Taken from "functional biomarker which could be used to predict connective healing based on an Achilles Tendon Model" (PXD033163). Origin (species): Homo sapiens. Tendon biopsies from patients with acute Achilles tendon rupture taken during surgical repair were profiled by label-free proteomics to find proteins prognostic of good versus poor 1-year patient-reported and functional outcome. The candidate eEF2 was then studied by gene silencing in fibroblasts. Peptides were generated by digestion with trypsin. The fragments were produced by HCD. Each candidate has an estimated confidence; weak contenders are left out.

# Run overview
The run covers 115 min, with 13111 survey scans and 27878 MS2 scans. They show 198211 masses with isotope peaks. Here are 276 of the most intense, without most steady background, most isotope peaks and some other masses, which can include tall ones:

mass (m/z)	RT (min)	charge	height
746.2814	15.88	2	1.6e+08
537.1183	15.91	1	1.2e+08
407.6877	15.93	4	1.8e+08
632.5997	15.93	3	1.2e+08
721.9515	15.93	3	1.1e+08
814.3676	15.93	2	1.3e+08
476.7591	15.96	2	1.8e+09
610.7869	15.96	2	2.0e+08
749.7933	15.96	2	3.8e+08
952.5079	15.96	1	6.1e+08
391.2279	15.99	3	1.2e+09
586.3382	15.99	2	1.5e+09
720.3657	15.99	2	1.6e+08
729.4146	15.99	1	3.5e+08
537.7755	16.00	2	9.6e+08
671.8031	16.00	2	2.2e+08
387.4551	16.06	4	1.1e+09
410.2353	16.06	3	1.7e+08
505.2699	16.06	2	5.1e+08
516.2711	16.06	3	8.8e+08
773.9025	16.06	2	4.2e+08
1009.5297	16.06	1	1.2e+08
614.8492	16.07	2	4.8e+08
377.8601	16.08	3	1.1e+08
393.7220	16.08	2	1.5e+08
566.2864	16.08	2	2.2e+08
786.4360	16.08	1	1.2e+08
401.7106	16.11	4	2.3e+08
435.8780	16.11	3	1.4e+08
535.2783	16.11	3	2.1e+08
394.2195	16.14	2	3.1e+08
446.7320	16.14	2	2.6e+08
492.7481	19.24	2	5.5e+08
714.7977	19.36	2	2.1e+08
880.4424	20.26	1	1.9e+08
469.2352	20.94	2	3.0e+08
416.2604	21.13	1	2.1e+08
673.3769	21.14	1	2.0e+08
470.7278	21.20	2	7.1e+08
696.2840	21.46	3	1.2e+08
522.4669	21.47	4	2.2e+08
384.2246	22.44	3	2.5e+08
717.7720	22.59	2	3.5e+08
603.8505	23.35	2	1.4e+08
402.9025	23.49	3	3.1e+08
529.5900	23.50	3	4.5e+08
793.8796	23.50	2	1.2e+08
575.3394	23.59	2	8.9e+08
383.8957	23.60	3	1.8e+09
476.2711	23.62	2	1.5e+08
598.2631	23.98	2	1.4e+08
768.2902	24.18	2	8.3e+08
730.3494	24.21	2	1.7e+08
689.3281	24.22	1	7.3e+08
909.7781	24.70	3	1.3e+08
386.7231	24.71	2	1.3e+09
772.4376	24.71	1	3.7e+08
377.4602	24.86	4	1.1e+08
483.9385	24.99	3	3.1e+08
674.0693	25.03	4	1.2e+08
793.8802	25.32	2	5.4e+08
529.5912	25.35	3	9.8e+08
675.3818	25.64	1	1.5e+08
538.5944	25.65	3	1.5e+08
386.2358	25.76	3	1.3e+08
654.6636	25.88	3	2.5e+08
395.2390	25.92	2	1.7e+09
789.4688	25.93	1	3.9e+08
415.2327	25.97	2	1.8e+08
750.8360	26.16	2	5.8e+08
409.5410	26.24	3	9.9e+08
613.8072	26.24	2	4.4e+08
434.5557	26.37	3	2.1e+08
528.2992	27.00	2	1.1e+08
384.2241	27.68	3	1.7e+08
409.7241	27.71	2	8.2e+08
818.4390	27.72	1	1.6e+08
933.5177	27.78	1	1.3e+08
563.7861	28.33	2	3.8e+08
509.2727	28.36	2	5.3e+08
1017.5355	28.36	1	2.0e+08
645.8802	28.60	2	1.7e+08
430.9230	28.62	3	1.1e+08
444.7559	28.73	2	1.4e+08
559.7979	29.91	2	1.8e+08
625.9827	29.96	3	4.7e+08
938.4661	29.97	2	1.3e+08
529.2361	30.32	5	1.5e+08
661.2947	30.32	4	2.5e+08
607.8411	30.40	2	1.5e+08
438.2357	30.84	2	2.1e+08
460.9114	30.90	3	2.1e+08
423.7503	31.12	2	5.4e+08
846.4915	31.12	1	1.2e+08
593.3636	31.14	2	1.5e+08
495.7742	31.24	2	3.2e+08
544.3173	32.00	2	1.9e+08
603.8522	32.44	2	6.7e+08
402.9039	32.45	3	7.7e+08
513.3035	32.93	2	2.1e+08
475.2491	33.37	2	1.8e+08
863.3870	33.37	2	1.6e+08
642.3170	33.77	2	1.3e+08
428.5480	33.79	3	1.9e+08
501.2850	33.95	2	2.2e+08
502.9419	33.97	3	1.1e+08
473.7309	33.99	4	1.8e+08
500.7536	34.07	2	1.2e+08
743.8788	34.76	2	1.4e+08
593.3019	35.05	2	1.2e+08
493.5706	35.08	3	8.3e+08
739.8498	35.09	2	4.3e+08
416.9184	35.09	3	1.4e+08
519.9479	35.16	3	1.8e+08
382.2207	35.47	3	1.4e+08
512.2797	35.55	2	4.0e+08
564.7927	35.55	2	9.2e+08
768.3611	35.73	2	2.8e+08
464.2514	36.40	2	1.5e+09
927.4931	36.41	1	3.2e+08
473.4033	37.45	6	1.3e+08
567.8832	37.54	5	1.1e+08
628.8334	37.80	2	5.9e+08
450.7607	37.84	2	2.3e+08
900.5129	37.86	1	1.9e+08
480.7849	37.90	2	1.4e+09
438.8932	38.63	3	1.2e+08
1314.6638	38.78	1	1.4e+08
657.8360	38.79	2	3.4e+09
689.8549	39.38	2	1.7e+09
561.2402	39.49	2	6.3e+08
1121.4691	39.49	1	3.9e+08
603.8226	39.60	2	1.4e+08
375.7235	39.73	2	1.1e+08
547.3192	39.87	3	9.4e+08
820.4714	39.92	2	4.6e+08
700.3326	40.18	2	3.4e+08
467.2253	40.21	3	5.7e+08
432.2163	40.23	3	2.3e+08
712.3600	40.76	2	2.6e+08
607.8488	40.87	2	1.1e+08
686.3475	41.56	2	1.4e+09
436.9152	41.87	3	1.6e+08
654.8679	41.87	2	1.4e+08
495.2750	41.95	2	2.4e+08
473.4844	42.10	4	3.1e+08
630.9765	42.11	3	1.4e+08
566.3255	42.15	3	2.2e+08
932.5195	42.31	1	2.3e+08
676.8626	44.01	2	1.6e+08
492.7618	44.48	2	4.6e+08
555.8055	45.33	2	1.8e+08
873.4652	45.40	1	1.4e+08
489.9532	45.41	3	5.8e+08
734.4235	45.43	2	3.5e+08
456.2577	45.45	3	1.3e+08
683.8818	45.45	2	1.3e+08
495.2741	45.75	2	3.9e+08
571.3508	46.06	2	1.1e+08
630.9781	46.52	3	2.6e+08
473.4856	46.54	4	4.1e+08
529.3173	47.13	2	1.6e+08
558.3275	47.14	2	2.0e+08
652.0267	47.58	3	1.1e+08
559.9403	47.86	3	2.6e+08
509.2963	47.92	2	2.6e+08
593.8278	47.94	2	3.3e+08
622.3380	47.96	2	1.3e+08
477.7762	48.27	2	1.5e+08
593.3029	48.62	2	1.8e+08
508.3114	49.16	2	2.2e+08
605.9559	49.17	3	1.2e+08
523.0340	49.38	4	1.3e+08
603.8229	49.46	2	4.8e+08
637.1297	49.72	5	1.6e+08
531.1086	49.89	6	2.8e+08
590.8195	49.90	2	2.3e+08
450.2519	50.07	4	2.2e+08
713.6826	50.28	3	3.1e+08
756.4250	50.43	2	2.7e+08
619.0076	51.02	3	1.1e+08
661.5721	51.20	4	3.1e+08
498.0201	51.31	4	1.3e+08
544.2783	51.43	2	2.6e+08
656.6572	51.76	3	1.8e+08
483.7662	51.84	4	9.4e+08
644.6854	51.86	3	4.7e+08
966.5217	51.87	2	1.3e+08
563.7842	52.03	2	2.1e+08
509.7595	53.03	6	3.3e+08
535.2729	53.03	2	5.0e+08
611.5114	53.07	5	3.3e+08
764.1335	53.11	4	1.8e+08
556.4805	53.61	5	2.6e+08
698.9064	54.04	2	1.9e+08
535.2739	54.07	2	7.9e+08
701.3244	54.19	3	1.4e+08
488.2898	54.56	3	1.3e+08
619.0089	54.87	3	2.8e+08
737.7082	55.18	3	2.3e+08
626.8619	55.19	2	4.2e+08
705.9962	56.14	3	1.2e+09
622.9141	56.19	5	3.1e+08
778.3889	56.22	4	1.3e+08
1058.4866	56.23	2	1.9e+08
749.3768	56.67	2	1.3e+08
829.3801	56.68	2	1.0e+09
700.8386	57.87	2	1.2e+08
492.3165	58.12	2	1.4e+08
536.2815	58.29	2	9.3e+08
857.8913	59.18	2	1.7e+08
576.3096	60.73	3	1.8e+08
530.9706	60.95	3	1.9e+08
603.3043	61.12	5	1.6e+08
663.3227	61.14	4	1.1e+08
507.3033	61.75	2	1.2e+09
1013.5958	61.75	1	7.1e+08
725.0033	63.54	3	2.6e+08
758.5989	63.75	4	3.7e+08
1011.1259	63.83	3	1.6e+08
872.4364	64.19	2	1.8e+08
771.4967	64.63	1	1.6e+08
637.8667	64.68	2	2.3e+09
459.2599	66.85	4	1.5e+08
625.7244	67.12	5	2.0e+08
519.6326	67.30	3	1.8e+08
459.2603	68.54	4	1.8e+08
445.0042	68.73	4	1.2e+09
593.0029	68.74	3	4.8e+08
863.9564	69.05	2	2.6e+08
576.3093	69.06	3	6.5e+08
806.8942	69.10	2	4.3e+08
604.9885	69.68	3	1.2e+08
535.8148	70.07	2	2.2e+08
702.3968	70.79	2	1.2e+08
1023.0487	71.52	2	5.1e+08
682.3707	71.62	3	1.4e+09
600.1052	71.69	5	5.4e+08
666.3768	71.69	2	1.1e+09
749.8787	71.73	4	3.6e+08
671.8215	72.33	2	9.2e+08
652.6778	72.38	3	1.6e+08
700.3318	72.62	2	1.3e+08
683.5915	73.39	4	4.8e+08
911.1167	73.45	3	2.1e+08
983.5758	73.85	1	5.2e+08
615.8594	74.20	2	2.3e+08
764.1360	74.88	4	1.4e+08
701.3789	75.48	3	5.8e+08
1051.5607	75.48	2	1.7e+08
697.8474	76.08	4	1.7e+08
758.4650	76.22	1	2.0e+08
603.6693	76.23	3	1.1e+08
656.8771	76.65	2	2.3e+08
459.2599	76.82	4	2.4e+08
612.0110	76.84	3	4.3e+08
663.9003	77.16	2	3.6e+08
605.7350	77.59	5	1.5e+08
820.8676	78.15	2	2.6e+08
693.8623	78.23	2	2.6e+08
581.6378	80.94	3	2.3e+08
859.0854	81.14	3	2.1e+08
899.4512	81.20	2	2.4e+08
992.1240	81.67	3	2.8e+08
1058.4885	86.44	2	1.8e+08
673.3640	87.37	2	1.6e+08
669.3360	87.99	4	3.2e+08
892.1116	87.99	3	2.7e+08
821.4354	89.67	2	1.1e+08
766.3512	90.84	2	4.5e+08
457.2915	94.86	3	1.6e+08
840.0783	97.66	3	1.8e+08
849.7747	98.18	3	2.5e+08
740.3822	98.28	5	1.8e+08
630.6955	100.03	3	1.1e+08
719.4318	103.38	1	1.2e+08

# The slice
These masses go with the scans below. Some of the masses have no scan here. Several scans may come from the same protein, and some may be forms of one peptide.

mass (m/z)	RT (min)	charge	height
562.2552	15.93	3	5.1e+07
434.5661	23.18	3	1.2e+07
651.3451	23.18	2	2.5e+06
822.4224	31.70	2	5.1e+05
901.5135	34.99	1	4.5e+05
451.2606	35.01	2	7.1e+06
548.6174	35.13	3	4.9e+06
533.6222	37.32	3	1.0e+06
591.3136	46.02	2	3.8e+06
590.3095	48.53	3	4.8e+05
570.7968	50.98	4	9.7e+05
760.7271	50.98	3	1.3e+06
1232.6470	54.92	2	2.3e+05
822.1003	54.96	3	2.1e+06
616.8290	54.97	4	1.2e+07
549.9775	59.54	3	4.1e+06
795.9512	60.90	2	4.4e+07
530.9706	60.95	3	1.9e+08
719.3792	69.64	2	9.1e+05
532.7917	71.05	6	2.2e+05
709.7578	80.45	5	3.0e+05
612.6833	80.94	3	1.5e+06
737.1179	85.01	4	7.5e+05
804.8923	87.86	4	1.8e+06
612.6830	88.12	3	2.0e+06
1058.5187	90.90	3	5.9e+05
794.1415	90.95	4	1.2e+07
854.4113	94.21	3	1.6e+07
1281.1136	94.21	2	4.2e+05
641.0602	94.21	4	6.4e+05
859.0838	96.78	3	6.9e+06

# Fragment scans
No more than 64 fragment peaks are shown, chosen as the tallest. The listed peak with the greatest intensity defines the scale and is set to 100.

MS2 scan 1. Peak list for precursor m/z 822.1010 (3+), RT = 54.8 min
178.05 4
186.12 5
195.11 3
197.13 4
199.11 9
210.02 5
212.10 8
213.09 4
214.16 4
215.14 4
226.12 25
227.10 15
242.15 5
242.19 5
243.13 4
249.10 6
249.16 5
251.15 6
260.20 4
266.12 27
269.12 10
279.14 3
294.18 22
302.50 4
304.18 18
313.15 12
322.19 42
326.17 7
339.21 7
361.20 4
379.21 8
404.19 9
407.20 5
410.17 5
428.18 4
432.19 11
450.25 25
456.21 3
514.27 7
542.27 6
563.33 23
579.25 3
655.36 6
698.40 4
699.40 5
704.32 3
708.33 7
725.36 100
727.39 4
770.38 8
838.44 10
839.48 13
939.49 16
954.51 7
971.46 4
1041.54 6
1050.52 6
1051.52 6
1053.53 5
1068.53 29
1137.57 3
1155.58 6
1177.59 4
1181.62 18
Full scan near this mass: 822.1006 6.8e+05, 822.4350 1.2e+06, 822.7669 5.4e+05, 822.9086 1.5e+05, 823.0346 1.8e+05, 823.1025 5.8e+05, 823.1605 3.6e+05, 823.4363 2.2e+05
Annotated peaks:
725.36,y6
322.19,b3
1068.53,y9
266.12,HQ internal
450.25,b4
563.33,b5
294.18,y2
304.18,b3-H2O
1181.62,y10
939.49,y8
839.48,b7
432.19,PNGY internal
269.12,PNG internal
838.44,y7
212.10,PN internal
379.21,IHQ internal
514.27,y4
708.33,y6-NH3
954.51,b8
1041.54,b9
542.27,HQLY internal
1051.52,y9-H2O+i
655.36,y11²⁺
1155.58,b10
1050.52,y9-H2O
251.15,IH internal
242.15,QL internal
242.19,KI internal
197.13,TI-H2O internal
214.16,QL-CO internal
243.13,IE internal
215.14,TI internal
1137.57,b10-H2O
Candidate: AIHQLYLDSNKIETIPNGYFK
Confidence in the match: 99%

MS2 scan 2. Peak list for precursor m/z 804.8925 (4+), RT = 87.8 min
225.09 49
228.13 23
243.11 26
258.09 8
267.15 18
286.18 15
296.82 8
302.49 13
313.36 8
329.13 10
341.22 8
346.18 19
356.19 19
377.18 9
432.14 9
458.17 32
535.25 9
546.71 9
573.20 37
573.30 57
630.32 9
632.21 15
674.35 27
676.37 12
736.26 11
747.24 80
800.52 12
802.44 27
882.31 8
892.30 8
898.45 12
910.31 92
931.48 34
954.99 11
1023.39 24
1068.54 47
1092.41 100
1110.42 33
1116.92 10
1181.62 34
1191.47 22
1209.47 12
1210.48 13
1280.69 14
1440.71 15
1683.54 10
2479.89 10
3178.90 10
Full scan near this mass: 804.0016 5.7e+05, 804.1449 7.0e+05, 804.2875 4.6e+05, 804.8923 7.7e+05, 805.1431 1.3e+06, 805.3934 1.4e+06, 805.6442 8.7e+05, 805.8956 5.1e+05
Annotated peaks:
1092.41,b9-H2O
910.31,b7
747.24,b6
573.30,y5
1068.54,y9
573.20,PC(cam)AED internal
931.48,y8
1181.62,y10
1110.42,b9
458.17,PC(cam)AE internal
802.44,y7
674.35,y6
243.11,NQ internal
1023.39,b8
228.13,LN internal
1191.47,b10-H2O
356.19,LNQ internal
632.21,b5
1440.71,y12
286.18,SVV internal
1280.69,y11
1210.48,b10+i
898.45,y15²⁺
1209.47,b10
736.26,PC(cam)AEDY internal
954.99,y16²⁺
329.13,PC(cam)A internal
432.14,b3
377.18,y3
892.30,b7-H2O
882.31,a7
258.09,PC(cam) internal
Candidate: (carb)-MPC(cam)AEDYLSVVLNQLC(cam)VLHEKTPVSDR
Confidence in the match: 85%

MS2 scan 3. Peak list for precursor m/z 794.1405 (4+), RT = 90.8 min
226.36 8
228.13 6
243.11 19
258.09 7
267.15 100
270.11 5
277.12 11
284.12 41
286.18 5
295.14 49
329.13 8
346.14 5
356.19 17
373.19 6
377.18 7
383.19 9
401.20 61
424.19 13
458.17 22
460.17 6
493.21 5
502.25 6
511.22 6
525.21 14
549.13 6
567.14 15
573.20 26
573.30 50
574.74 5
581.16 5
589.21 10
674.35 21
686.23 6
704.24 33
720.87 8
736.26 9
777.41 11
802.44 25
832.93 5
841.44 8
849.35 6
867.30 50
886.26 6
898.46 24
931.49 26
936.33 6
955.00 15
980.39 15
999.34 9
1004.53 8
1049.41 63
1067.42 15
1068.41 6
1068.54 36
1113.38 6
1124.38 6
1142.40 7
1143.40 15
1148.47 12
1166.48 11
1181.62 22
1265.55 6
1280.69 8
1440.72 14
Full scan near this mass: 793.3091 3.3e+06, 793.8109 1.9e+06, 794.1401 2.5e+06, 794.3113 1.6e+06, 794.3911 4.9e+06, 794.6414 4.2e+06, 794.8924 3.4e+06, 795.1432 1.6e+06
Against scan 2, the neutral mass is about 43.01 Da lighter. Shared peaks include that scan's y7, y8, y9, y10, y11, y12, y15²⁺ and y16²⁺. Shifted by that mass: that scan's b5 to 589.21, b6 to 704.24, b7 to 867.30, b8 to 980.39, b9 to 1067.42.
Annotated peaks:
1049.41,b9-H2O
573.30,y5
867.30,b7
1068.54,y9
704.24,b6
931.49,y8
573.20,PC(cam)AED internal
802.44,y7
898.46,y15²⁺
458.17,PC(cam)AE internal
1181.62,y10
674.35,y6
243.11,NQ internal
356.19,LNQ internal
1067.42,b9
980.39,b8
955.00,y16²⁺
1440.72,y12
1148.47,b10-H2O
777.41,y13²⁺
1166.48,b10
589.21,b5
736.26,PC(cam)AEDY internal
1004.53,y17²⁺
720.87,y12²⁺
841.44,y14²⁺
329.13,PC(cam)A internal
1280.69,y11
377.18,y3
258.09,PC(cam) internal
686.23,b6-H2O
228.13,LN internal
1265.55,b11
373.19,LC(cam)V internal
460.17,b4
832.93,y14-NH3²⁺
286.18,SVV internal
Candidate: MPC(cam)AEDYLSVVLNQLC(cam)VLHEKTPVSDR
Confidence in the match: 98%

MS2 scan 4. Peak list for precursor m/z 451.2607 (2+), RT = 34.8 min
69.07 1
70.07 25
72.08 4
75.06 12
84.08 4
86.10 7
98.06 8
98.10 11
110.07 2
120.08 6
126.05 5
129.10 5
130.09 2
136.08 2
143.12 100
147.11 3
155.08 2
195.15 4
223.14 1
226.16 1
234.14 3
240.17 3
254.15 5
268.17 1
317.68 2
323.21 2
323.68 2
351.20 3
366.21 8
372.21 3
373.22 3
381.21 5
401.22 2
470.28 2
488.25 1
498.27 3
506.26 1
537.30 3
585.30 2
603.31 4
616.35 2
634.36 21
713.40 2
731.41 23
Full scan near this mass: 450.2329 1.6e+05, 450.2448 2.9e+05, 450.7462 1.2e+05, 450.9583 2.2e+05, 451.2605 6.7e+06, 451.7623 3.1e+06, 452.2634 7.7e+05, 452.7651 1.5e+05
Annotated peaks:
143.12,a1
70.07,imm. P
731.41,y7
634.36,y6
366.21,y7²⁺
86.10,imm. L/I
120.08,imm. F
254.15,PGV internal
129.10,y1-H2O
381.21,y3
72.08,imm. V
84.08,imm. K-NH3
351.20,PPGV internal
147.11,y1
240.17,a2
234.14,y2
498.27,PPGVF internal
537.30,y5
130.09,y1-NH3
401.22,PGVF internal
317.68,y6²⁺
155.08,PG internal
713.40,y7-H2O
585.30,PPGVFS internal
616.35,y6-H2O
268.17,b2
488.25,PGVFS internal
Candidate: (cam)-IPPGVFSK
Confidence in the match: 90%

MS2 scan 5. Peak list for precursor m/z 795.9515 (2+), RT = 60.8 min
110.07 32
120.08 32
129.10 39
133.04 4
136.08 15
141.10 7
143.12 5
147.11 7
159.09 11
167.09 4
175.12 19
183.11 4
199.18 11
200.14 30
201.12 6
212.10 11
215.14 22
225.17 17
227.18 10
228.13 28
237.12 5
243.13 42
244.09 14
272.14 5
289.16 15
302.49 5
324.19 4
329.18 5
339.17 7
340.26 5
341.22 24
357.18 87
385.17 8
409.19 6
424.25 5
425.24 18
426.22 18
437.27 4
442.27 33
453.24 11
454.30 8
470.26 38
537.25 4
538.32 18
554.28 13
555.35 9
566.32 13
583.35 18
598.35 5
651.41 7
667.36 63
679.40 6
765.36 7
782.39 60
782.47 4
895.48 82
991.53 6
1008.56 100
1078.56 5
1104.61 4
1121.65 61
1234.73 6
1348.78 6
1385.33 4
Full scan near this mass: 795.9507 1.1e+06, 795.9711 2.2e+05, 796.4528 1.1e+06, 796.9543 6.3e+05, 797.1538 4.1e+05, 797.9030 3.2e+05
Annotated peaks:
1008.56,y8
357.18,b3
895.48,y7
667.36,y5
1121.65,y9
782.39,y6
243.13,b2
470.26,b4
442.27,a4
110.07,imm. H
200.14,NL-CO internal
228.13,NL internal
341.22,NLL internal
215.14,a2
175.12,y1
583.35,b5
426.22,y3
289.16,y2
244.09,EN internal
554.28,y4
566.32,b5-NH3
453.24,b4-NH3
199.18,LL-CO internal
227.18,LL internal
555.35,a5
454.30,NLLL internal
765.36,y6-NH3
339.17,b3-H2O
991.53,y8-NH3
1348.78,y11
409.19,y3-NH3
679.40,b6-NH3
1234.73,y10
329.18,a3
272.14,y2-NH3
340.26,LLL internal
1104.61,y9-NH3
537.25,y4-NH3
Candidate: LENLLLLDLQHNR
Confidence in the match: 99%

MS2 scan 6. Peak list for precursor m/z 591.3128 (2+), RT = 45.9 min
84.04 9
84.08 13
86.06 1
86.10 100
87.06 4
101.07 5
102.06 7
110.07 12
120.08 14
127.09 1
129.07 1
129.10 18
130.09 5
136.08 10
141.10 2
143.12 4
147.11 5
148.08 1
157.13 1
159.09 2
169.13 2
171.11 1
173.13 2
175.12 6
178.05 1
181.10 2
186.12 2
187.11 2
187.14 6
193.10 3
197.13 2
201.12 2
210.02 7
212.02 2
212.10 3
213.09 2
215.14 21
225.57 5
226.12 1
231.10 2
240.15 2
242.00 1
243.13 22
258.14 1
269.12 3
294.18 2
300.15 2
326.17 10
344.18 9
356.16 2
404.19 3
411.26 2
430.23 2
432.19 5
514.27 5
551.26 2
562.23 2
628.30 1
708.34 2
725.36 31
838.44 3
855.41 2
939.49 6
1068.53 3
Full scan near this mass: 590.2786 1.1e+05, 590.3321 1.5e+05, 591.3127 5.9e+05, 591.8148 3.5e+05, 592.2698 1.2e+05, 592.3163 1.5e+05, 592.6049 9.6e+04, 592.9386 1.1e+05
Compared with scan 1, the neutral mass is about 1282.67 Da lighter. The peaks in common include scan 1's y2, y4, y6, y7, y8 and y9.
Annotated peaks:
86.10,imm. L/I
725.36,y6
243.13,b2
215.14,a2
129.10,y1-H2O
120.08,imm. F
84.08,imm. K-NH3
136.08,imm. Y
326.17,b3-H2O
84.04,imm. E-H2O
344.18,b3
102.06,imm. E
939.49,y8
147.11,y1
432.19,PNGY internal
514.27,y4
130.09,y1-NH3
87.06,imm. N
212.10,PN internal
269.12,PNG internal
1068.53,y9
838.44,y7
213.09,ET-H2O internal
294.18,y2
708.34,y6-NH3
231.10,ET internal
628.30,y5
Candidate: IETIPNGYFK
Confidence in the match: 99%

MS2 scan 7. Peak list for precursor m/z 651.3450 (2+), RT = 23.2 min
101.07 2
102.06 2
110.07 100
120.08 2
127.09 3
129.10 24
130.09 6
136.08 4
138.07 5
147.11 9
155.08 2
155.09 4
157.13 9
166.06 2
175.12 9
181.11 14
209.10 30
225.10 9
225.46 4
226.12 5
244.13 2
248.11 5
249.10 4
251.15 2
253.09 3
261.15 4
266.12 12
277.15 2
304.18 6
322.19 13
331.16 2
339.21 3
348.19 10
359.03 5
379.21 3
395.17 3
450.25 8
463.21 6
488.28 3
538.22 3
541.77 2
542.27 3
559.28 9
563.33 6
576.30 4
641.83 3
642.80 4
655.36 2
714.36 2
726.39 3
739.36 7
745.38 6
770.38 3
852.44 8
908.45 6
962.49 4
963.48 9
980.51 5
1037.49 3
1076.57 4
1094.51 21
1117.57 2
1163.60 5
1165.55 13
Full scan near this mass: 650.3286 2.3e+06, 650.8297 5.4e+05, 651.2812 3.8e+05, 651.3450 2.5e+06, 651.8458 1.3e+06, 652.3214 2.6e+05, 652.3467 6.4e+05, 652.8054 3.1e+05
Against scan 1, the neutral mass is about 1162.61 Da lighter. The peaks in common include scan 1's b3, b4 and b5.
Annotated peaks:
110.07,imm. H
129.10,y1-H2O
322.19,b3
266.12,HQ internal
348.19,y3
559.28,y9²⁺
147.11,y1
157.13,a2
963.48,y8-NH3
852.44,y7
450.25,b4
739.36,y6
304.18,b3-H2O
130.09,y1-NH3
463.21,y4
563.33,b5
980.51,y8
261.15,y2
576.30,y5
136.08,imm. Y
962.49,y8-H2O
379.21,IHQ internal
726.39,b6
542.27,HQLY internal
1117.57,y9
244.13,y2-NH3
277.15,LY internal
251.15,IH internal
101.07,imm. Q
331.16,y3-NH3
Candidate: AIHQLYLDSNK
Confidence in the match: 99%

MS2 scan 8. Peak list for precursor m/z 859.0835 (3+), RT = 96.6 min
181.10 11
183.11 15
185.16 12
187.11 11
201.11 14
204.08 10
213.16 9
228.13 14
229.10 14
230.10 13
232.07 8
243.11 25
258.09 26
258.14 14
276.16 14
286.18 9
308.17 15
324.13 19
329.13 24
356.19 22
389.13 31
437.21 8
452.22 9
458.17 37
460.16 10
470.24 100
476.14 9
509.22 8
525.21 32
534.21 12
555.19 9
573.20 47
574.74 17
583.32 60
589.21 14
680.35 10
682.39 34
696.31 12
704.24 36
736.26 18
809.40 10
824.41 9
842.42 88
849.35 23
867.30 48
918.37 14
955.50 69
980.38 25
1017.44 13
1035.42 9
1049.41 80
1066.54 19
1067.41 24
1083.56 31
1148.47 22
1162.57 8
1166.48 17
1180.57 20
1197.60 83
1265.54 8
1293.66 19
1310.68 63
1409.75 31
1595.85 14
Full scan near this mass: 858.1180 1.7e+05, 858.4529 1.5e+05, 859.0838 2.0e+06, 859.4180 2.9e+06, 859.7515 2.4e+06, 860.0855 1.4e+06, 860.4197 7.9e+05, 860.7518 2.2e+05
Annotated peaks:
470.24,y3
842.42,y6
1197.60,y9
1049.41,b9-H2O
955.50,y7
1310.68,y10
583.32,y4
867.30,b7
704.24,b6
682.39,y5
1083.56,y8
1409.75,y11
389.13,b3
243.11,NQ internal
980.38,b8
1067.41,b9
1148.47,b10-H2O
356.19,LNQ internal
1180.57,y9-NH3
324.13,H(cam)E internal
1293.66,y10-NH3
1066.54,y8-NH3
1166.48,b10
308.17,LH(cam) internal
201.11,a2
276.16,y2
1595.85,y13
228.13,LN internal
589.21,b5
229.10,b2
258.14,y2-H2O
185.16,VL-CO internal
187.11,SV internal
204.08,C(cam)A-CO internal
460.16,b4
213.16,VL internal
286.18,SVV internal
824.41,y6-H2O
476.14,C(cam)AED internal
452.22,y3-H2O
232.07,C(cam)A internal
1265.54,b11
437.21,LH(cam)E internal
Candidate: PMC(cam)AEDYLSVVLNQLC(cam)VLH(cam)EK
Confidence in the match: 40%
Lower-ranked matches: MPC(cam)AEDYLSVVLNQLC(cam)VLH(cam)EK 35%

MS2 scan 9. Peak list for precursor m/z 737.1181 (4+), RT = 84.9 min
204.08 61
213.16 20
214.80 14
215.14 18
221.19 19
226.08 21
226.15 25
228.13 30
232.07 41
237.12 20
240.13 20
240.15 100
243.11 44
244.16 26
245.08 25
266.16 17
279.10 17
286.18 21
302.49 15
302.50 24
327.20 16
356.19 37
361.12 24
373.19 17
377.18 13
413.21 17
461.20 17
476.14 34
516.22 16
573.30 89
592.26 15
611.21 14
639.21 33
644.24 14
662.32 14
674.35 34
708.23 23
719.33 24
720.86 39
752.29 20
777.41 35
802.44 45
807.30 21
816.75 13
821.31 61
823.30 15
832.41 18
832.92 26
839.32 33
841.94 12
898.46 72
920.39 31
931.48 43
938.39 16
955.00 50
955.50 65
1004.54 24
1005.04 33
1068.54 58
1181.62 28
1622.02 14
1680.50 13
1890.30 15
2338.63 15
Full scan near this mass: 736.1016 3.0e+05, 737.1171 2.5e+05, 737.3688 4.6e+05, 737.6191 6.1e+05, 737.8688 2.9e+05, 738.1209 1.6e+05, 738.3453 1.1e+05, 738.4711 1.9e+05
Compared with scan 3, the neutral mass is about 228.09 Da lighter. Recurring here: that scan's y8, y9, y10, y12²⁺, y13²⁺, y15²⁺, y16²⁺ and y17²⁺. Moved by the same mass: scan 3's b4 to 232.07 (b2 here), b5 to 361.12 (b3 here), b6 to 476.14 (b4 here), b7 to 639.21 (b5 here), b8 to 752.29 (b6 here).
Annotated peaks:
573.30,y5
898.46,y15²⁺
955.50,y16²⁺+i
821.31,b7-H2O
204.08,a2
1068.54,y9
955.00,y16²⁺
802.44,y7
243.11,NQ internal
931.48,y8
232.07,b2
720.86,y12²⁺
356.19,LNQ internal
777.41,y13²⁺
674.35,y6
476.14,b4
639.21,b5
1005.04,y17²⁺+i
839.32,b7
920.39,b8-H2O
228.13,LN internal
1181.62,y10
832.92,y14-NH3²⁺
245.08,ED internal
361.12,b3
1004.54,y17²⁺
286.18,SVV internal
752.29,b6
213.16,VL internal
279.10,DY internal
373.19,LC(cam)V internal
938.39,b8
327.20,VLN internal
516.22,NQLC(cam) internal
611.21,a5
377.18,y3
Candidate: C(cam)AEDYLSVVLNQLC(cam)VLHEKTPVSDR
Confidence in the match: 99%

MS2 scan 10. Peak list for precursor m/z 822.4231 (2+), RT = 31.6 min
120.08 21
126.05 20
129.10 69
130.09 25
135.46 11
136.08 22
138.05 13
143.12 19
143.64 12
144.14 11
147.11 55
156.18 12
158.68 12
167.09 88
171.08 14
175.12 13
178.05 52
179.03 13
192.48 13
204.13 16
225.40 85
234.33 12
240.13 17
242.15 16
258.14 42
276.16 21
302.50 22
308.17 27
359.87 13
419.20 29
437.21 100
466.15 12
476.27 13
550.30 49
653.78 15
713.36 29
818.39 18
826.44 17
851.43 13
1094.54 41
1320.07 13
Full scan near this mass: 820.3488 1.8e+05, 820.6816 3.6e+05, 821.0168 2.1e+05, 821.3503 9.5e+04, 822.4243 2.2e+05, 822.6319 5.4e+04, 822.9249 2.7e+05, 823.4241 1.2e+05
Annotated peaks:
437.21,b3
129.10,y1-H2O
147.11,y1
550.30,b4
258.14,y2-H2O
1094.54,y9
419.20,b3-H2O
713.36,b5
130.09,y1-NH3
136.08,imm. Y
276.16,y2
143.12,a1
826.44,b6
476.27,y4
Candidate: (cam)-LEHLYLNNNSIEK
Confidence in the match: 35%
Lower-ranked matches: LEH(cam)LYLNNNSIEK 30%; LE(cam)HLYLNNNSIEK 5%

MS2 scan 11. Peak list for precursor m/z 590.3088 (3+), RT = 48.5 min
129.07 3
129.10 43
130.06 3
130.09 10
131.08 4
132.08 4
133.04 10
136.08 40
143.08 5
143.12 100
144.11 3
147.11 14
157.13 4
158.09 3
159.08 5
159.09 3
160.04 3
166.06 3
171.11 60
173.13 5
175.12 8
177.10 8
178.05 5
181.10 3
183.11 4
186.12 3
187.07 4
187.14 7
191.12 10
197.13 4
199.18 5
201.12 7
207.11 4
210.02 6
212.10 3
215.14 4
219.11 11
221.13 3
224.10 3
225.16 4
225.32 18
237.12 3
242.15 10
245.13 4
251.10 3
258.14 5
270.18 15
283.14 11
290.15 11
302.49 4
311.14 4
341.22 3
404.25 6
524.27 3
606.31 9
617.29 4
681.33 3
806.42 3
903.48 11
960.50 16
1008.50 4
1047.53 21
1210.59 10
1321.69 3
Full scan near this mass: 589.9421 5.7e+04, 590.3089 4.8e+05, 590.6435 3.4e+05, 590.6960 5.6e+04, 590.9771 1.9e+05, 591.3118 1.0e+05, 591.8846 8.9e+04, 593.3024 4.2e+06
Annotated peaks:
143.12,a2
171.11,b2
129.10,y1-H2O
136.08,imm. Y
1047.53,y10
960.50,y9
270.18,b3
147.11,y1
290.15,AAF internal
283.14,FY-CO internal
903.48,y8
219.11,AF internal
242.15,VAA internal
191.12,AF-CO internal
130.09,y1-NH3
1210.59,y11
606.31,y5
201.12,SL internal
404.25,y3
173.13,SL-CO internal
143.08,AA internal
258.14,y2-H2O
183.11,SL-H2O internal
311.14,FY internal
806.42,y7
251.10,YS internal
341.22,b4
524.27,y10²⁺
Candidate: GIVAAFYSGPSLSDKEK
Confidence in the match: 99%

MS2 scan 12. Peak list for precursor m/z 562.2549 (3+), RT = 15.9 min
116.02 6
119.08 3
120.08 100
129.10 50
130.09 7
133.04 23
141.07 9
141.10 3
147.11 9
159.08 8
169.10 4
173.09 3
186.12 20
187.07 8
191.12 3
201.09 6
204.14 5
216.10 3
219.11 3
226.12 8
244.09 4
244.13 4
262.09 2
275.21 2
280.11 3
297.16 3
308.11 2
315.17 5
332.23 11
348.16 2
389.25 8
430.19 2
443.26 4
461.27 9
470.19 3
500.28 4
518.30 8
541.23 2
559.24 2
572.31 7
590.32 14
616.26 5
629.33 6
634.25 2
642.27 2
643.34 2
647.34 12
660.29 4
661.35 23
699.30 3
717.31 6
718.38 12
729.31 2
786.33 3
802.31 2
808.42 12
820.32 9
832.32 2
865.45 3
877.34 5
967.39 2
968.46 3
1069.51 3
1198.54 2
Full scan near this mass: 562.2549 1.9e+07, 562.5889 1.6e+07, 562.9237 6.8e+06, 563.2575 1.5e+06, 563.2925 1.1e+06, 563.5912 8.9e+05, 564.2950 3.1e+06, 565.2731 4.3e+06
Annotated peaks:
120.08,imm. F
129.10,y1-H2O
661.35,y6
133.04,imm. C(cam)
186.12,GK internal
590.32,y5
808.42,y7
332.23,y3
461.27,y4
147.11,y1
187.07,EG internal
159.08,EG-CO internal
130.09,y1-NH3
572.31,y5-H2O
201.09,AE internal
717.31,b6
877.34,b7
616.26,b5
315.17,EGK internal
244.13,DK internal
443.26,y4-H2O
244.09,b2
219.11,FA internal
191.12,FA-CO internal
280.11,C(cam)F-CO internal
173.09,AE-CO internal
1069.51,y9
699.30,b6-H2O
968.46,y8
297.16,EGK-H2O internal
470.19,b4-NH3
216.10,a2
275.21,y2
1198.54,y10
262.09,TC(cam) internal
348.16,FAE internal
643.34,y6-H2O
308.11,C(cam)F internal
Candidate: (cam)-ADDKETC(cam)FAEEGKK
Confidence in the match: 65%

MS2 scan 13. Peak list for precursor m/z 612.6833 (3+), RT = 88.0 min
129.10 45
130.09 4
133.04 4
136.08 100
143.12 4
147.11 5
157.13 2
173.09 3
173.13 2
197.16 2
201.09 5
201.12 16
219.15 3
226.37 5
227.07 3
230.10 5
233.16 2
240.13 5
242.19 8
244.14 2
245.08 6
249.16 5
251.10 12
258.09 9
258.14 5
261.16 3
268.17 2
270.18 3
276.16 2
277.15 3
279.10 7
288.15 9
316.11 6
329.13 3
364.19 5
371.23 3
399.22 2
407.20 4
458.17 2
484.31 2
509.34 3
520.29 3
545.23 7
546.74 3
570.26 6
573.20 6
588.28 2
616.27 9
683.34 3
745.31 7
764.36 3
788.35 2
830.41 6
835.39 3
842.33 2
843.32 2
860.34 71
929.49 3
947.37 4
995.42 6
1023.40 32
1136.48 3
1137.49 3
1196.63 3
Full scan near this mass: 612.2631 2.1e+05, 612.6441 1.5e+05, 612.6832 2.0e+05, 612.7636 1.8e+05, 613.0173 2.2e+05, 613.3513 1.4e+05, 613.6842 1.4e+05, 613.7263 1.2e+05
Annotated peaks:
136.08,imm. Y
129.10,a1
242.19,a2
570.26,y4
830.41,y6
147.11,y1
258.14,y2-H2O
130.09,y1-NH3
407.20,y3
371.23,a3
1196.63,y10
683.34,y5
270.18,b2
929.49,y7
268.17,LPG internal
399.22,b3
276.16,y2
484.31,LEKL internal
Candidate: (cam)-VLEKLPGLVFLYMEK
Confidence in the match: 75%

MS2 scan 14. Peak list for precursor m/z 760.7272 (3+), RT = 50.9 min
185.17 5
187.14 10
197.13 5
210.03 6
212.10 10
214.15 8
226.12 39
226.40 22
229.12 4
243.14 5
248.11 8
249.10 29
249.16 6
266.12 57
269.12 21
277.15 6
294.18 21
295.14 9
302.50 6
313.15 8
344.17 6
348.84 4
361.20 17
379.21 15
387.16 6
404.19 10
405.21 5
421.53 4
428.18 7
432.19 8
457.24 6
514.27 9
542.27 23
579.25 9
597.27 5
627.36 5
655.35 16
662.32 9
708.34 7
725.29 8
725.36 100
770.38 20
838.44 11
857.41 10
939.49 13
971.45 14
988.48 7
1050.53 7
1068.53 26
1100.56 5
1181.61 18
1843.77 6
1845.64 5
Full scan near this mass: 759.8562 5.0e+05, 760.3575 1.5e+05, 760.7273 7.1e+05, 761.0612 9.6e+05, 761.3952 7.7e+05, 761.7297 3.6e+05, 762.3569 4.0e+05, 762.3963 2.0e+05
Against scan 1, this peptide measures about 184.12 Da lighter. The peaks in common include scan 1's y2, y4, y6, y7, y8, y9 and y10. Shifted by that mass: scan 1's b4 to 266.12 (b2 here), b5 to 379.21 (b3 here), b7 to 655.35 (b5 here), b8 to 770.38 (b6 here), b9 to 857.41 (b7 here).
Annotated peaks:
725.36,y6
266.12,b2
249.10,b2-NH3
1068.53,y9
542.27,b4
294.18,y2
269.12,PNG internal
770.38,b6
1181.61,y10
361.20,b3-H2O
655.35,b5
379.21,b3
971.45,b8
939.49,y8
838.44,y7
857.41,b7
212.10,PN internal
514.27,y4
579.25,PNGYF internal
248.11,b2-H2O
432.19,PNGY internal
1050.53,y9-H2O
708.34,y6-NH3
277.15,y2-NH3
457.24,y3
627.36,a5
243.14,NK internal
405.21,QLY internal
229.12,LD internal
Candidate: HQLYLDSNKIETIPNGYFK
Confidence in the match: 99%

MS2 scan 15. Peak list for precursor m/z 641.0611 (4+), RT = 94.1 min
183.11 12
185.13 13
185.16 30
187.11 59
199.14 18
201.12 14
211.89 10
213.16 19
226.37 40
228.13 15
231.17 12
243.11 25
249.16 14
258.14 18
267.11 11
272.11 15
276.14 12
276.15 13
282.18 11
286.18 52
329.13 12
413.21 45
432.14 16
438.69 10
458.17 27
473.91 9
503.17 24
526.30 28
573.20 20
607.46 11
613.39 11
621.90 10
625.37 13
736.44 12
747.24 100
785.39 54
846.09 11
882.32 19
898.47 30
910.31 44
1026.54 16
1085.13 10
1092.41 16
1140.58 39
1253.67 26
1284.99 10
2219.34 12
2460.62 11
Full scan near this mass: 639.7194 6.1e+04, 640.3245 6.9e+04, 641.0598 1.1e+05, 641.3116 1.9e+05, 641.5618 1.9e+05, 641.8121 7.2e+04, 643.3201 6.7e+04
Compared with scan 2, the neutral mass is about 655.33 Da lighter. Shared peaks include scan 2's b3, b6 and b7. Shifted by that mass: scan 2's y8 to 276.15 (y2 here), y9 to 413.21 (y3 here), y10 to 526.30 (y4 here), y11 to 625.37 (y5 here), y12 to 785.39 (y6 here).
Annotated peaks:
747.24,b6
187.11,SV internal
785.39,y6
286.18,SVV internal
413.21,y3
910.31,b7
1140.58,y9
185.16,VL-CO internal
898.47,y7
526.30,y4
458.17,PC(cam)AE internal
1253.67,y10
243.11,NQ internal
503.17,b4
573.20,PC(cam)AED internal
213.16,VL internal
258.14,y2-H2O
199.14,VV internal
432.14,b3
1026.54,y8
1092.41,b9-H2O
228.13,LN internal
272.11,b2
201.12,LS internal
276.15,y2
625.37,y5
329.13,PC(cam)A internal
183.11,LS-H2O internal
267.11,HE internal
Candidate: (carb)-MPC(cam)AEDYLSVVLNQLC(cam)VLHEK
Confidence in the match: 85%

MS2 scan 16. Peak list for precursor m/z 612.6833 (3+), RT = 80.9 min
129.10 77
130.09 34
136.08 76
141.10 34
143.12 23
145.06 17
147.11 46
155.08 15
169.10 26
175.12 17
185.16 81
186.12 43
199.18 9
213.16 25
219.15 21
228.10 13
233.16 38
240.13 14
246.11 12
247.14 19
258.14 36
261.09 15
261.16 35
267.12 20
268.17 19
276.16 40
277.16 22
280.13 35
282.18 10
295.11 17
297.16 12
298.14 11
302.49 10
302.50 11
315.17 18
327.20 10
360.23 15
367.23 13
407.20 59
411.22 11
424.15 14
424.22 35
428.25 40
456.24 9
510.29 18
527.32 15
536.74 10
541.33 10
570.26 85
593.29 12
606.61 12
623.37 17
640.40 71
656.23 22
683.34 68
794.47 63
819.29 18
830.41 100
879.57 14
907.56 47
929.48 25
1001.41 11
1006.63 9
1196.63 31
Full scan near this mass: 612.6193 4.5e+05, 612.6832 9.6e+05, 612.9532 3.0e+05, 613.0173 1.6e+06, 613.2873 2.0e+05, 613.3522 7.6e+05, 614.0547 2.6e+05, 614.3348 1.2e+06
Annotated peaks:
830.41,y6
570.26,y4
185.16,a2
129.10,y1-H2O
136.08,imm. Y
640.40,b5
683.34,y5
794.47,b7
407.20,y3
907.56,b8
147.11,y1
276.16,y2
428.25,LEK(cam) internal
233.16,FL-CO internal
258.14,y2-H2O
424.22,FLY internal
261.16,FL internal
130.09,y1-NH3
1196.63,y10
213.16,b2
929.48,y7
277.16,LY internal
219.15,VF-CO internal
267.12,YM-CO internal
247.14,VF internal
268.17,LPG internal
510.29,b4-NH3
315.17,EK(cam) internal
295.11,YM internal
623.37,b5-NH3
527.32,b4
261.09,ME internal
360.23,b6-H2O²⁺
155.08,PG internal
424.15,YME internal
879.57,a8
367.23,PGLV internal
297.16,EK(cam)-H2O internal
541.33,LEK(cam)L internal
1006.63,b9
Candidate: VLEK(cam)LPGLVFLYMEK
Confidence in the match: 35%
Lower-ranked matches: (cam)-VLEKLPGLVFLYMEK 20%; VLE(cam)KLPGLVFLYMEK 20%

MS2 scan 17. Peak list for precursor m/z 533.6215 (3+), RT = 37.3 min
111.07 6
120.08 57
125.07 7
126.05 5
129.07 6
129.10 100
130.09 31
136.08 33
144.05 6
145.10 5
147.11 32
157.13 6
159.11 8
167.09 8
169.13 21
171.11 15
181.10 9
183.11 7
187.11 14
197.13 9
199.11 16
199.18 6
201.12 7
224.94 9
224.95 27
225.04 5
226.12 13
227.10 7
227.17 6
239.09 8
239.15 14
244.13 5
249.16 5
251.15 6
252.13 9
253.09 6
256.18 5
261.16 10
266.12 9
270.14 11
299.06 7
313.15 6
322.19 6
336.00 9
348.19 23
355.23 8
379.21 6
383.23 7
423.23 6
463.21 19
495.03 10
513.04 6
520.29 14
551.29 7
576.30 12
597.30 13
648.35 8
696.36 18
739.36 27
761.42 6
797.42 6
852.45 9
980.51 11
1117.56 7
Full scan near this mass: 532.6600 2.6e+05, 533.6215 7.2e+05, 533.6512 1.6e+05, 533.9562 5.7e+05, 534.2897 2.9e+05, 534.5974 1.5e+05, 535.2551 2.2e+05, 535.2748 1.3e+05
Against scan 7, the neutral mass is about 297.17 Da heavier. The peaks in common include scan 7's y2, y3, y4, y5, y6, y7, y8 and y9.
Annotated peaks:
129.10,y1-H2O
136.08,imm. Y
147.11,y1
130.09,y1-NH3
739.36,y6
348.19,y3
169.13,a2
463.21,y4
520.29,PTAIH internal
576.30,y5
980.51,y8
270.14,PTA internal
261.16,y2
197.13,b2
252.13,PTA-H2O internal
852.45,y7
648.35,PTAIHQ internal
1117.56,y9
383.23,PTAI internal
322.19,AIH internal
423.23,TAIH internal
379.21,IHQ internal
244.13,y2-NH3
Candidate: VPTAIHQLYLDSNK
Confidence in the match: 99%

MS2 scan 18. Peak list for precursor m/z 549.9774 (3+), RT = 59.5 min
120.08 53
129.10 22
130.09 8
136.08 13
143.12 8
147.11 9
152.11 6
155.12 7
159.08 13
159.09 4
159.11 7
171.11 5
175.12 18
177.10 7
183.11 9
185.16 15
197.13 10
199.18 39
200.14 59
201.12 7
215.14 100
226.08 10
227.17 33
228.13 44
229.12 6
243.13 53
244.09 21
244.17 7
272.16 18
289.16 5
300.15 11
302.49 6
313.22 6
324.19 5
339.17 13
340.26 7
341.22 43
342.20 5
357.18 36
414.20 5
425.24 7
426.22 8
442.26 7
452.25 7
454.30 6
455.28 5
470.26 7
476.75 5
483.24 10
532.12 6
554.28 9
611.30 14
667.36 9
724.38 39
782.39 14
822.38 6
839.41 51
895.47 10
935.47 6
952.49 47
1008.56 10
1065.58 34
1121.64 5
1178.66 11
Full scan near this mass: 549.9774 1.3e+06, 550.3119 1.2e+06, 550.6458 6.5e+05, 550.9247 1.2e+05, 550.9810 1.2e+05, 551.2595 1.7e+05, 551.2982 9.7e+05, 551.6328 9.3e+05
Against scan 5, this peptide measures about 57.02 Da heavier. The peaks in common include that scan's b2, b3, b4, y1 and y2. Moved by the same mass: that scan's y3 to 483.24, y4 to 611.30, y5 to 724.38, y6 to 839.41, y7 to 952.49.
Annotated peaks:
215.14,a2
200.14,NL-CO internal
243.13,b2
839.41,y6
952.49,y7
228.13,NL internal
341.22,NLL internal
199.18,LL-CO internal
724.38,y5
357.18,b3
1065.58,y8
227.17,LL internal
244.09,EN internal
175.12,y1
611.30,y4
339.17,b3-H2O
1178.66,y9
483.24,y3
226.08,EN-H2O internal
201.12,LD-CO internal
340.26,LLL internal
470.26,b4
442.26,a4
452.25,b4-H2O
822.38,y6-NH3
229.12,LD internal
935.47,y7-NH3
454.30,NLLL internal
289.16,y2
342.20,LLD internal
476.75,y7²⁺
455.28,LLLD internal
Candidate: LENLLLLDLQH(cam)NR
Confidence in the match: 70%

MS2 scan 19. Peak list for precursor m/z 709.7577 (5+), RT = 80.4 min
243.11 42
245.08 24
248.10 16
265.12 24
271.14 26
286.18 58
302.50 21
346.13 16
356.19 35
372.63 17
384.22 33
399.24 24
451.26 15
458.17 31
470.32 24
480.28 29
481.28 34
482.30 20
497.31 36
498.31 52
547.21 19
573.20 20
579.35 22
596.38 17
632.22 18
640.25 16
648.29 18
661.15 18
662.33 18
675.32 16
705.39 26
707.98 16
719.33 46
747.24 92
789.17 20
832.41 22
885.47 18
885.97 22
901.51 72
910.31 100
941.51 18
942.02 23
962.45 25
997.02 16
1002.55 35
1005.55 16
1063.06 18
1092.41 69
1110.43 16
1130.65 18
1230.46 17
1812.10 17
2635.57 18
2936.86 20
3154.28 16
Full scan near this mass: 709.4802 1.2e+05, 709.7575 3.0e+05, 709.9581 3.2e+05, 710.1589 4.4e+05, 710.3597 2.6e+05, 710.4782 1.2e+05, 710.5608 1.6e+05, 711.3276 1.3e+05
Annotated peaks:
910.31,b7
747.24,b6
901.51,y8
1092.41,b9-H2O
286.18,SVV internal
356.19,LNQ internal
1002.55,y9
458.17,PC(cam)AE internal
705.39,y6
942.02,y16²⁺+i
573.20,PC(cam)AED internal
941.51,y16²⁺
632.22,b5
1130.65,y10
1005.55,y17²⁺
997.02,y17-NH3²⁺
1110.43,b9
451.26,y8²⁺
Candidate: (carb)-MPC(cam)AEDYLSVVLNQLC(cam)VLHEKTPVSDRVTK
Confidence in the match: 40%

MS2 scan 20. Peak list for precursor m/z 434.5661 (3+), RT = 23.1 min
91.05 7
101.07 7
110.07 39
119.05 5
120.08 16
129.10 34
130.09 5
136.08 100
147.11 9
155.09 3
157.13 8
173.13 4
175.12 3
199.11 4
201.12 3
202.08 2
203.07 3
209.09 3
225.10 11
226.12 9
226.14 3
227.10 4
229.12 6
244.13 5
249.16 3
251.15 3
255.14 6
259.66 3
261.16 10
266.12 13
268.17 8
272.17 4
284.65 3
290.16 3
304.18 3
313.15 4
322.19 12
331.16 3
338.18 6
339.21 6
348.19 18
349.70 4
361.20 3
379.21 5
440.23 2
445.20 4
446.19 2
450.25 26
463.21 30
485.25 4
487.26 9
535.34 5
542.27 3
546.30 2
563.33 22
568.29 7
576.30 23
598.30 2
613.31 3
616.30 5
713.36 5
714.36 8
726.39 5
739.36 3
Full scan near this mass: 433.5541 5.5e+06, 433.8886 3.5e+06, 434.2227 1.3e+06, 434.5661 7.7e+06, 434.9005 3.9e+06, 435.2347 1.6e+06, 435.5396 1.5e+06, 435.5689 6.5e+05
Same neutral mass as scan 7, at another charge and at about the same time. The peaks in common include that scan's b5, b6, y1, y2, y3, y4, y5 and y6.
Annotated peaks:
136.08,imm. Y
110.07,imm. H
129.10,y1-H2O
463.21,y4
450.25,b4
576.30,y5
563.33,b5
348.19,y3
266.12,HQ internal
322.19,b3
261.16,y2
147.11,y1
157.13,a2
101.07,imm. Q
229.12,LD internal
379.21,IHQ internal
535.34,a5
726.39,b6
244.13,y2-NH3
130.09,y1-NH3
445.20,y4-H2O
251.15,IH internal
304.18,b3-H2O
542.27,HQLY internal
201.12,LD-CO internal
739.36,y6
331.16,y3-NH3
203.07,DS internal
546.30,b5-NH3
202.08,SN internal
446.19,y4-NH3
Candidate: AIHQLYLDSNK
Confidence in the match: 99%

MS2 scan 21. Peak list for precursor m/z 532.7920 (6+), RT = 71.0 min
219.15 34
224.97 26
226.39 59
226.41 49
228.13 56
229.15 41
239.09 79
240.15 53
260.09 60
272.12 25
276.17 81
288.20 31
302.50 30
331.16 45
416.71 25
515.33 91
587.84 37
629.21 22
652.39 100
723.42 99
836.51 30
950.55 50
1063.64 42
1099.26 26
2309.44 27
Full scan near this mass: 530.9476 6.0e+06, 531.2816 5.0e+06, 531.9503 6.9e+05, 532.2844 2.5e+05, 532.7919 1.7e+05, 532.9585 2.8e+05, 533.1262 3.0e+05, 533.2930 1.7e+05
Annotated peaks:
652.39,y5
723.42,y6
515.33,y4
260.09,SDG internal
950.55,y8
1063.64,y9
587.84,y10-NH3²⁺
288.20,y2
836.51,y7
272.12,DGV internal
Candidate: LSDGVFKPDTFHGLKNLMQLNLAHNILR
Confidence in the match: 90%

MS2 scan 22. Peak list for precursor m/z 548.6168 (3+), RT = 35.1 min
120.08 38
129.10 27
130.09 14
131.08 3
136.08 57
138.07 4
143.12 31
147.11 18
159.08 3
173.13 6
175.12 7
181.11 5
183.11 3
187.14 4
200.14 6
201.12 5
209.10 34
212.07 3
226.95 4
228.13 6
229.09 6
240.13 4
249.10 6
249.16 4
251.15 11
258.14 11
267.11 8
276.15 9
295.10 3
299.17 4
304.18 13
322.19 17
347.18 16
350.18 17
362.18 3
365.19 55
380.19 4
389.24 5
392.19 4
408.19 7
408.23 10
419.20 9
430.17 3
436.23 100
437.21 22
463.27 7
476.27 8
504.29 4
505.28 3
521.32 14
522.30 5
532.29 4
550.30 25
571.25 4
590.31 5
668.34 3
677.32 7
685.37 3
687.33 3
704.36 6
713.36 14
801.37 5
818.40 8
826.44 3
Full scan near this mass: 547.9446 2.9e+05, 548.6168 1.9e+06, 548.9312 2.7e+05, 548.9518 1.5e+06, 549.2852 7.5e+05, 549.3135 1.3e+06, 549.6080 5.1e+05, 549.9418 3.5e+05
Annotated peaks:
136.08,imm. Y
143.12,a1
129.10,y1-H2O
550.30,b4
437.21,b3
147.11,y1
713.36,b5
130.09,y1-NH3
258.14,y2-H2O
276.15,y2
419.20,b3-H2O
818.40,y7
476.27,y4
704.36,y6
590.31,y5
801.37,y7-NH3
522.30,a4
389.24,y3
380.19,EHL internal
532.29,b4-H2O
685.37,a5
687.33,y6-NH3
826.44,b6
362.18,EHL-H2O internal
430.17,NNNS internal
Candidate: (cam)-LEHLYLNNNSIEK
Confidence in the match: 50%
Lower-ranked matches: LEH(cam)LYLNNNSIEK 20%

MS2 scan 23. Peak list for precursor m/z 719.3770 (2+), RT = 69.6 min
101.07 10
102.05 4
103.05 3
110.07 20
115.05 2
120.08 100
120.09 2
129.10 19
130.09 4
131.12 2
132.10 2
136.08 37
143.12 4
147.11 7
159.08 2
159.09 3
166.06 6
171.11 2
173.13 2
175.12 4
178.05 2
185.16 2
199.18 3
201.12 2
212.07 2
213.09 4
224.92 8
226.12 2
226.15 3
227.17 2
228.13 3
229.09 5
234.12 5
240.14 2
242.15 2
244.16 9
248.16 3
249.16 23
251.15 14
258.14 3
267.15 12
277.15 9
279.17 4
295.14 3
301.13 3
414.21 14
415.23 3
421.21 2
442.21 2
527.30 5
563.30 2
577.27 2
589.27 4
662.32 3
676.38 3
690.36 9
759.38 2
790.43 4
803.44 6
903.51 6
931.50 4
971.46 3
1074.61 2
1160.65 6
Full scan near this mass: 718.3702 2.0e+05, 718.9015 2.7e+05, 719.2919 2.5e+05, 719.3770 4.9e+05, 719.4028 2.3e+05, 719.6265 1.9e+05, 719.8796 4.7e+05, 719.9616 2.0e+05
Annotated peaks:
120.08,imm. F
136.08,imm. Y
249.16,YL-CO internal
110.07,imm. H
414.21,b3
251.15,b2
101.07,imm. Q
690.36,b5
277.15,YL internal
803.44,b6
527.30,b4
229.09,NN internal
931.50,b7
279.17,y2
301.13,HY internal
132.10,y1
577.27,HYLY internal
242.15,LQ internal
Candidate: IHYLYLQNNFI
Confidence in the match: 99%

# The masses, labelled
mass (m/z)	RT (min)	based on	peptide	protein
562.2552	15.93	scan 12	(cam)-ADDKETC(cam)FAEEGKK (uncertain)	ALB, if the peptide is right
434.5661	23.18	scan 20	AIHQLYLDSNK	PRELP
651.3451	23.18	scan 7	AIHQLYLDSNK	PRELP
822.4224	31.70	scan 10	(cam)-LEHLYLNNNSIEK (only a guess)	PRELP, if the peptide is right
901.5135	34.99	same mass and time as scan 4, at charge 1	(cam)-IPPGVFSK	PRELP
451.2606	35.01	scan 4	(cam)-IPPGVFSK	PRELP
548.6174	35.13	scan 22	(cam)-LEHLYLNNNSIEK (uncertain)	PRELP, if the peptide is right
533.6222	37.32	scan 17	VPTAIHQLYLDSNK	PRELP
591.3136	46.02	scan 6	IETIPNGYFK	PRELP
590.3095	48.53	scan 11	GIVAAFYSGPSLSDKEK	GPLD1
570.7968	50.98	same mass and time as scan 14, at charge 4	HQLYLDSNKIETIPNGYFK	PRELP
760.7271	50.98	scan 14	HQLYLDSNKIETIPNGYFK	PRELP
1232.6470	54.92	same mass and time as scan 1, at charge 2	AIHQLYLDSNKIETIPNGYFK	PRELP
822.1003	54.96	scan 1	AIHQLYLDSNKIETIPNGYFK	PRELP
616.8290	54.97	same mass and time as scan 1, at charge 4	AIHQLYLDSNKIETIPNGYFK	PRELP
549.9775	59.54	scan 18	LENLLLLDLQH(cam)NR (uncertain)	PRELP, if the peptide is right
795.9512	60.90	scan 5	LENLLLLDLQHNR	PRELP
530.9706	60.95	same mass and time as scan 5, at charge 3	LENLLLLDLQHNR	PRELP
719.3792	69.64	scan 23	IHYLYLQNNFI	PRELP
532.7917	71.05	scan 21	LSDGVFKPDTFHGLKNLMQLNLAHNILR	PRELP
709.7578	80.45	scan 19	(carb)-MPC(cam)AEDYLSVVLNQLC(cam)VLHEKTPVSDRVTK (only a guess)	ALB, if the peptide is right
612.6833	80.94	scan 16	VLEK(cam)LPGLVFLYMEK (only a guess)	PRELP, if the peptide is right
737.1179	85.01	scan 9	C(cam)AEDYLSVVLNQLC(cam)VLHEKTPVSDR	ALB
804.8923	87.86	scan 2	(carb)-MPC(cam)AEDYLSVVLNQLC(cam)VLHEKTPVSDR	ALB
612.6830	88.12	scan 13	(cam)-VLEKLPGLVFLYMEK (uncertain)	PRELP, if the peptide is right
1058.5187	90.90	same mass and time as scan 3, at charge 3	MPC(cam)AEDYLSVVLNQLC(cam)VLHEKTPVSDR	ALB
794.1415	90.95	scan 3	MPC(cam)AEDYLSVVLNQLC(cam)VLHEKTPVSDR	ALB
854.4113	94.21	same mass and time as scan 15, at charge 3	(carb)-MPC(cam)AEDYLSVVLNQLC(cam)VLHEK	ALB
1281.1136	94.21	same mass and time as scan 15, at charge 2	(carb)-MPC(cam)AEDYLSVVLNQLC(cam)VLHEK	ALB
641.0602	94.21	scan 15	(carb)-MPC(cam)AEDYLSVVLNQLC(cam)VLHEK	ALB
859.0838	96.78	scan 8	PMC(cam)AEDYLSVVLNQLC(cam)VLH(cam)EK (only a guess)	-

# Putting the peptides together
- Scans 1, 4, 5, 6, 7, 14, 17, 20, 21 and 23: 9 peptides of Prolargin (PRELP, P51888). These scans cover residues 104-114, 186-234 and 240-263 of its 382 residues. Scans 10, 13, 16, 18 and 22 may belong here too.
- Scans 2, 3, 9 and 15: 3 peptides of Albumin (ALB, P02768). These scans cover residues 470-496 of its 609 residues. Scans 12 and 19 may belong here too.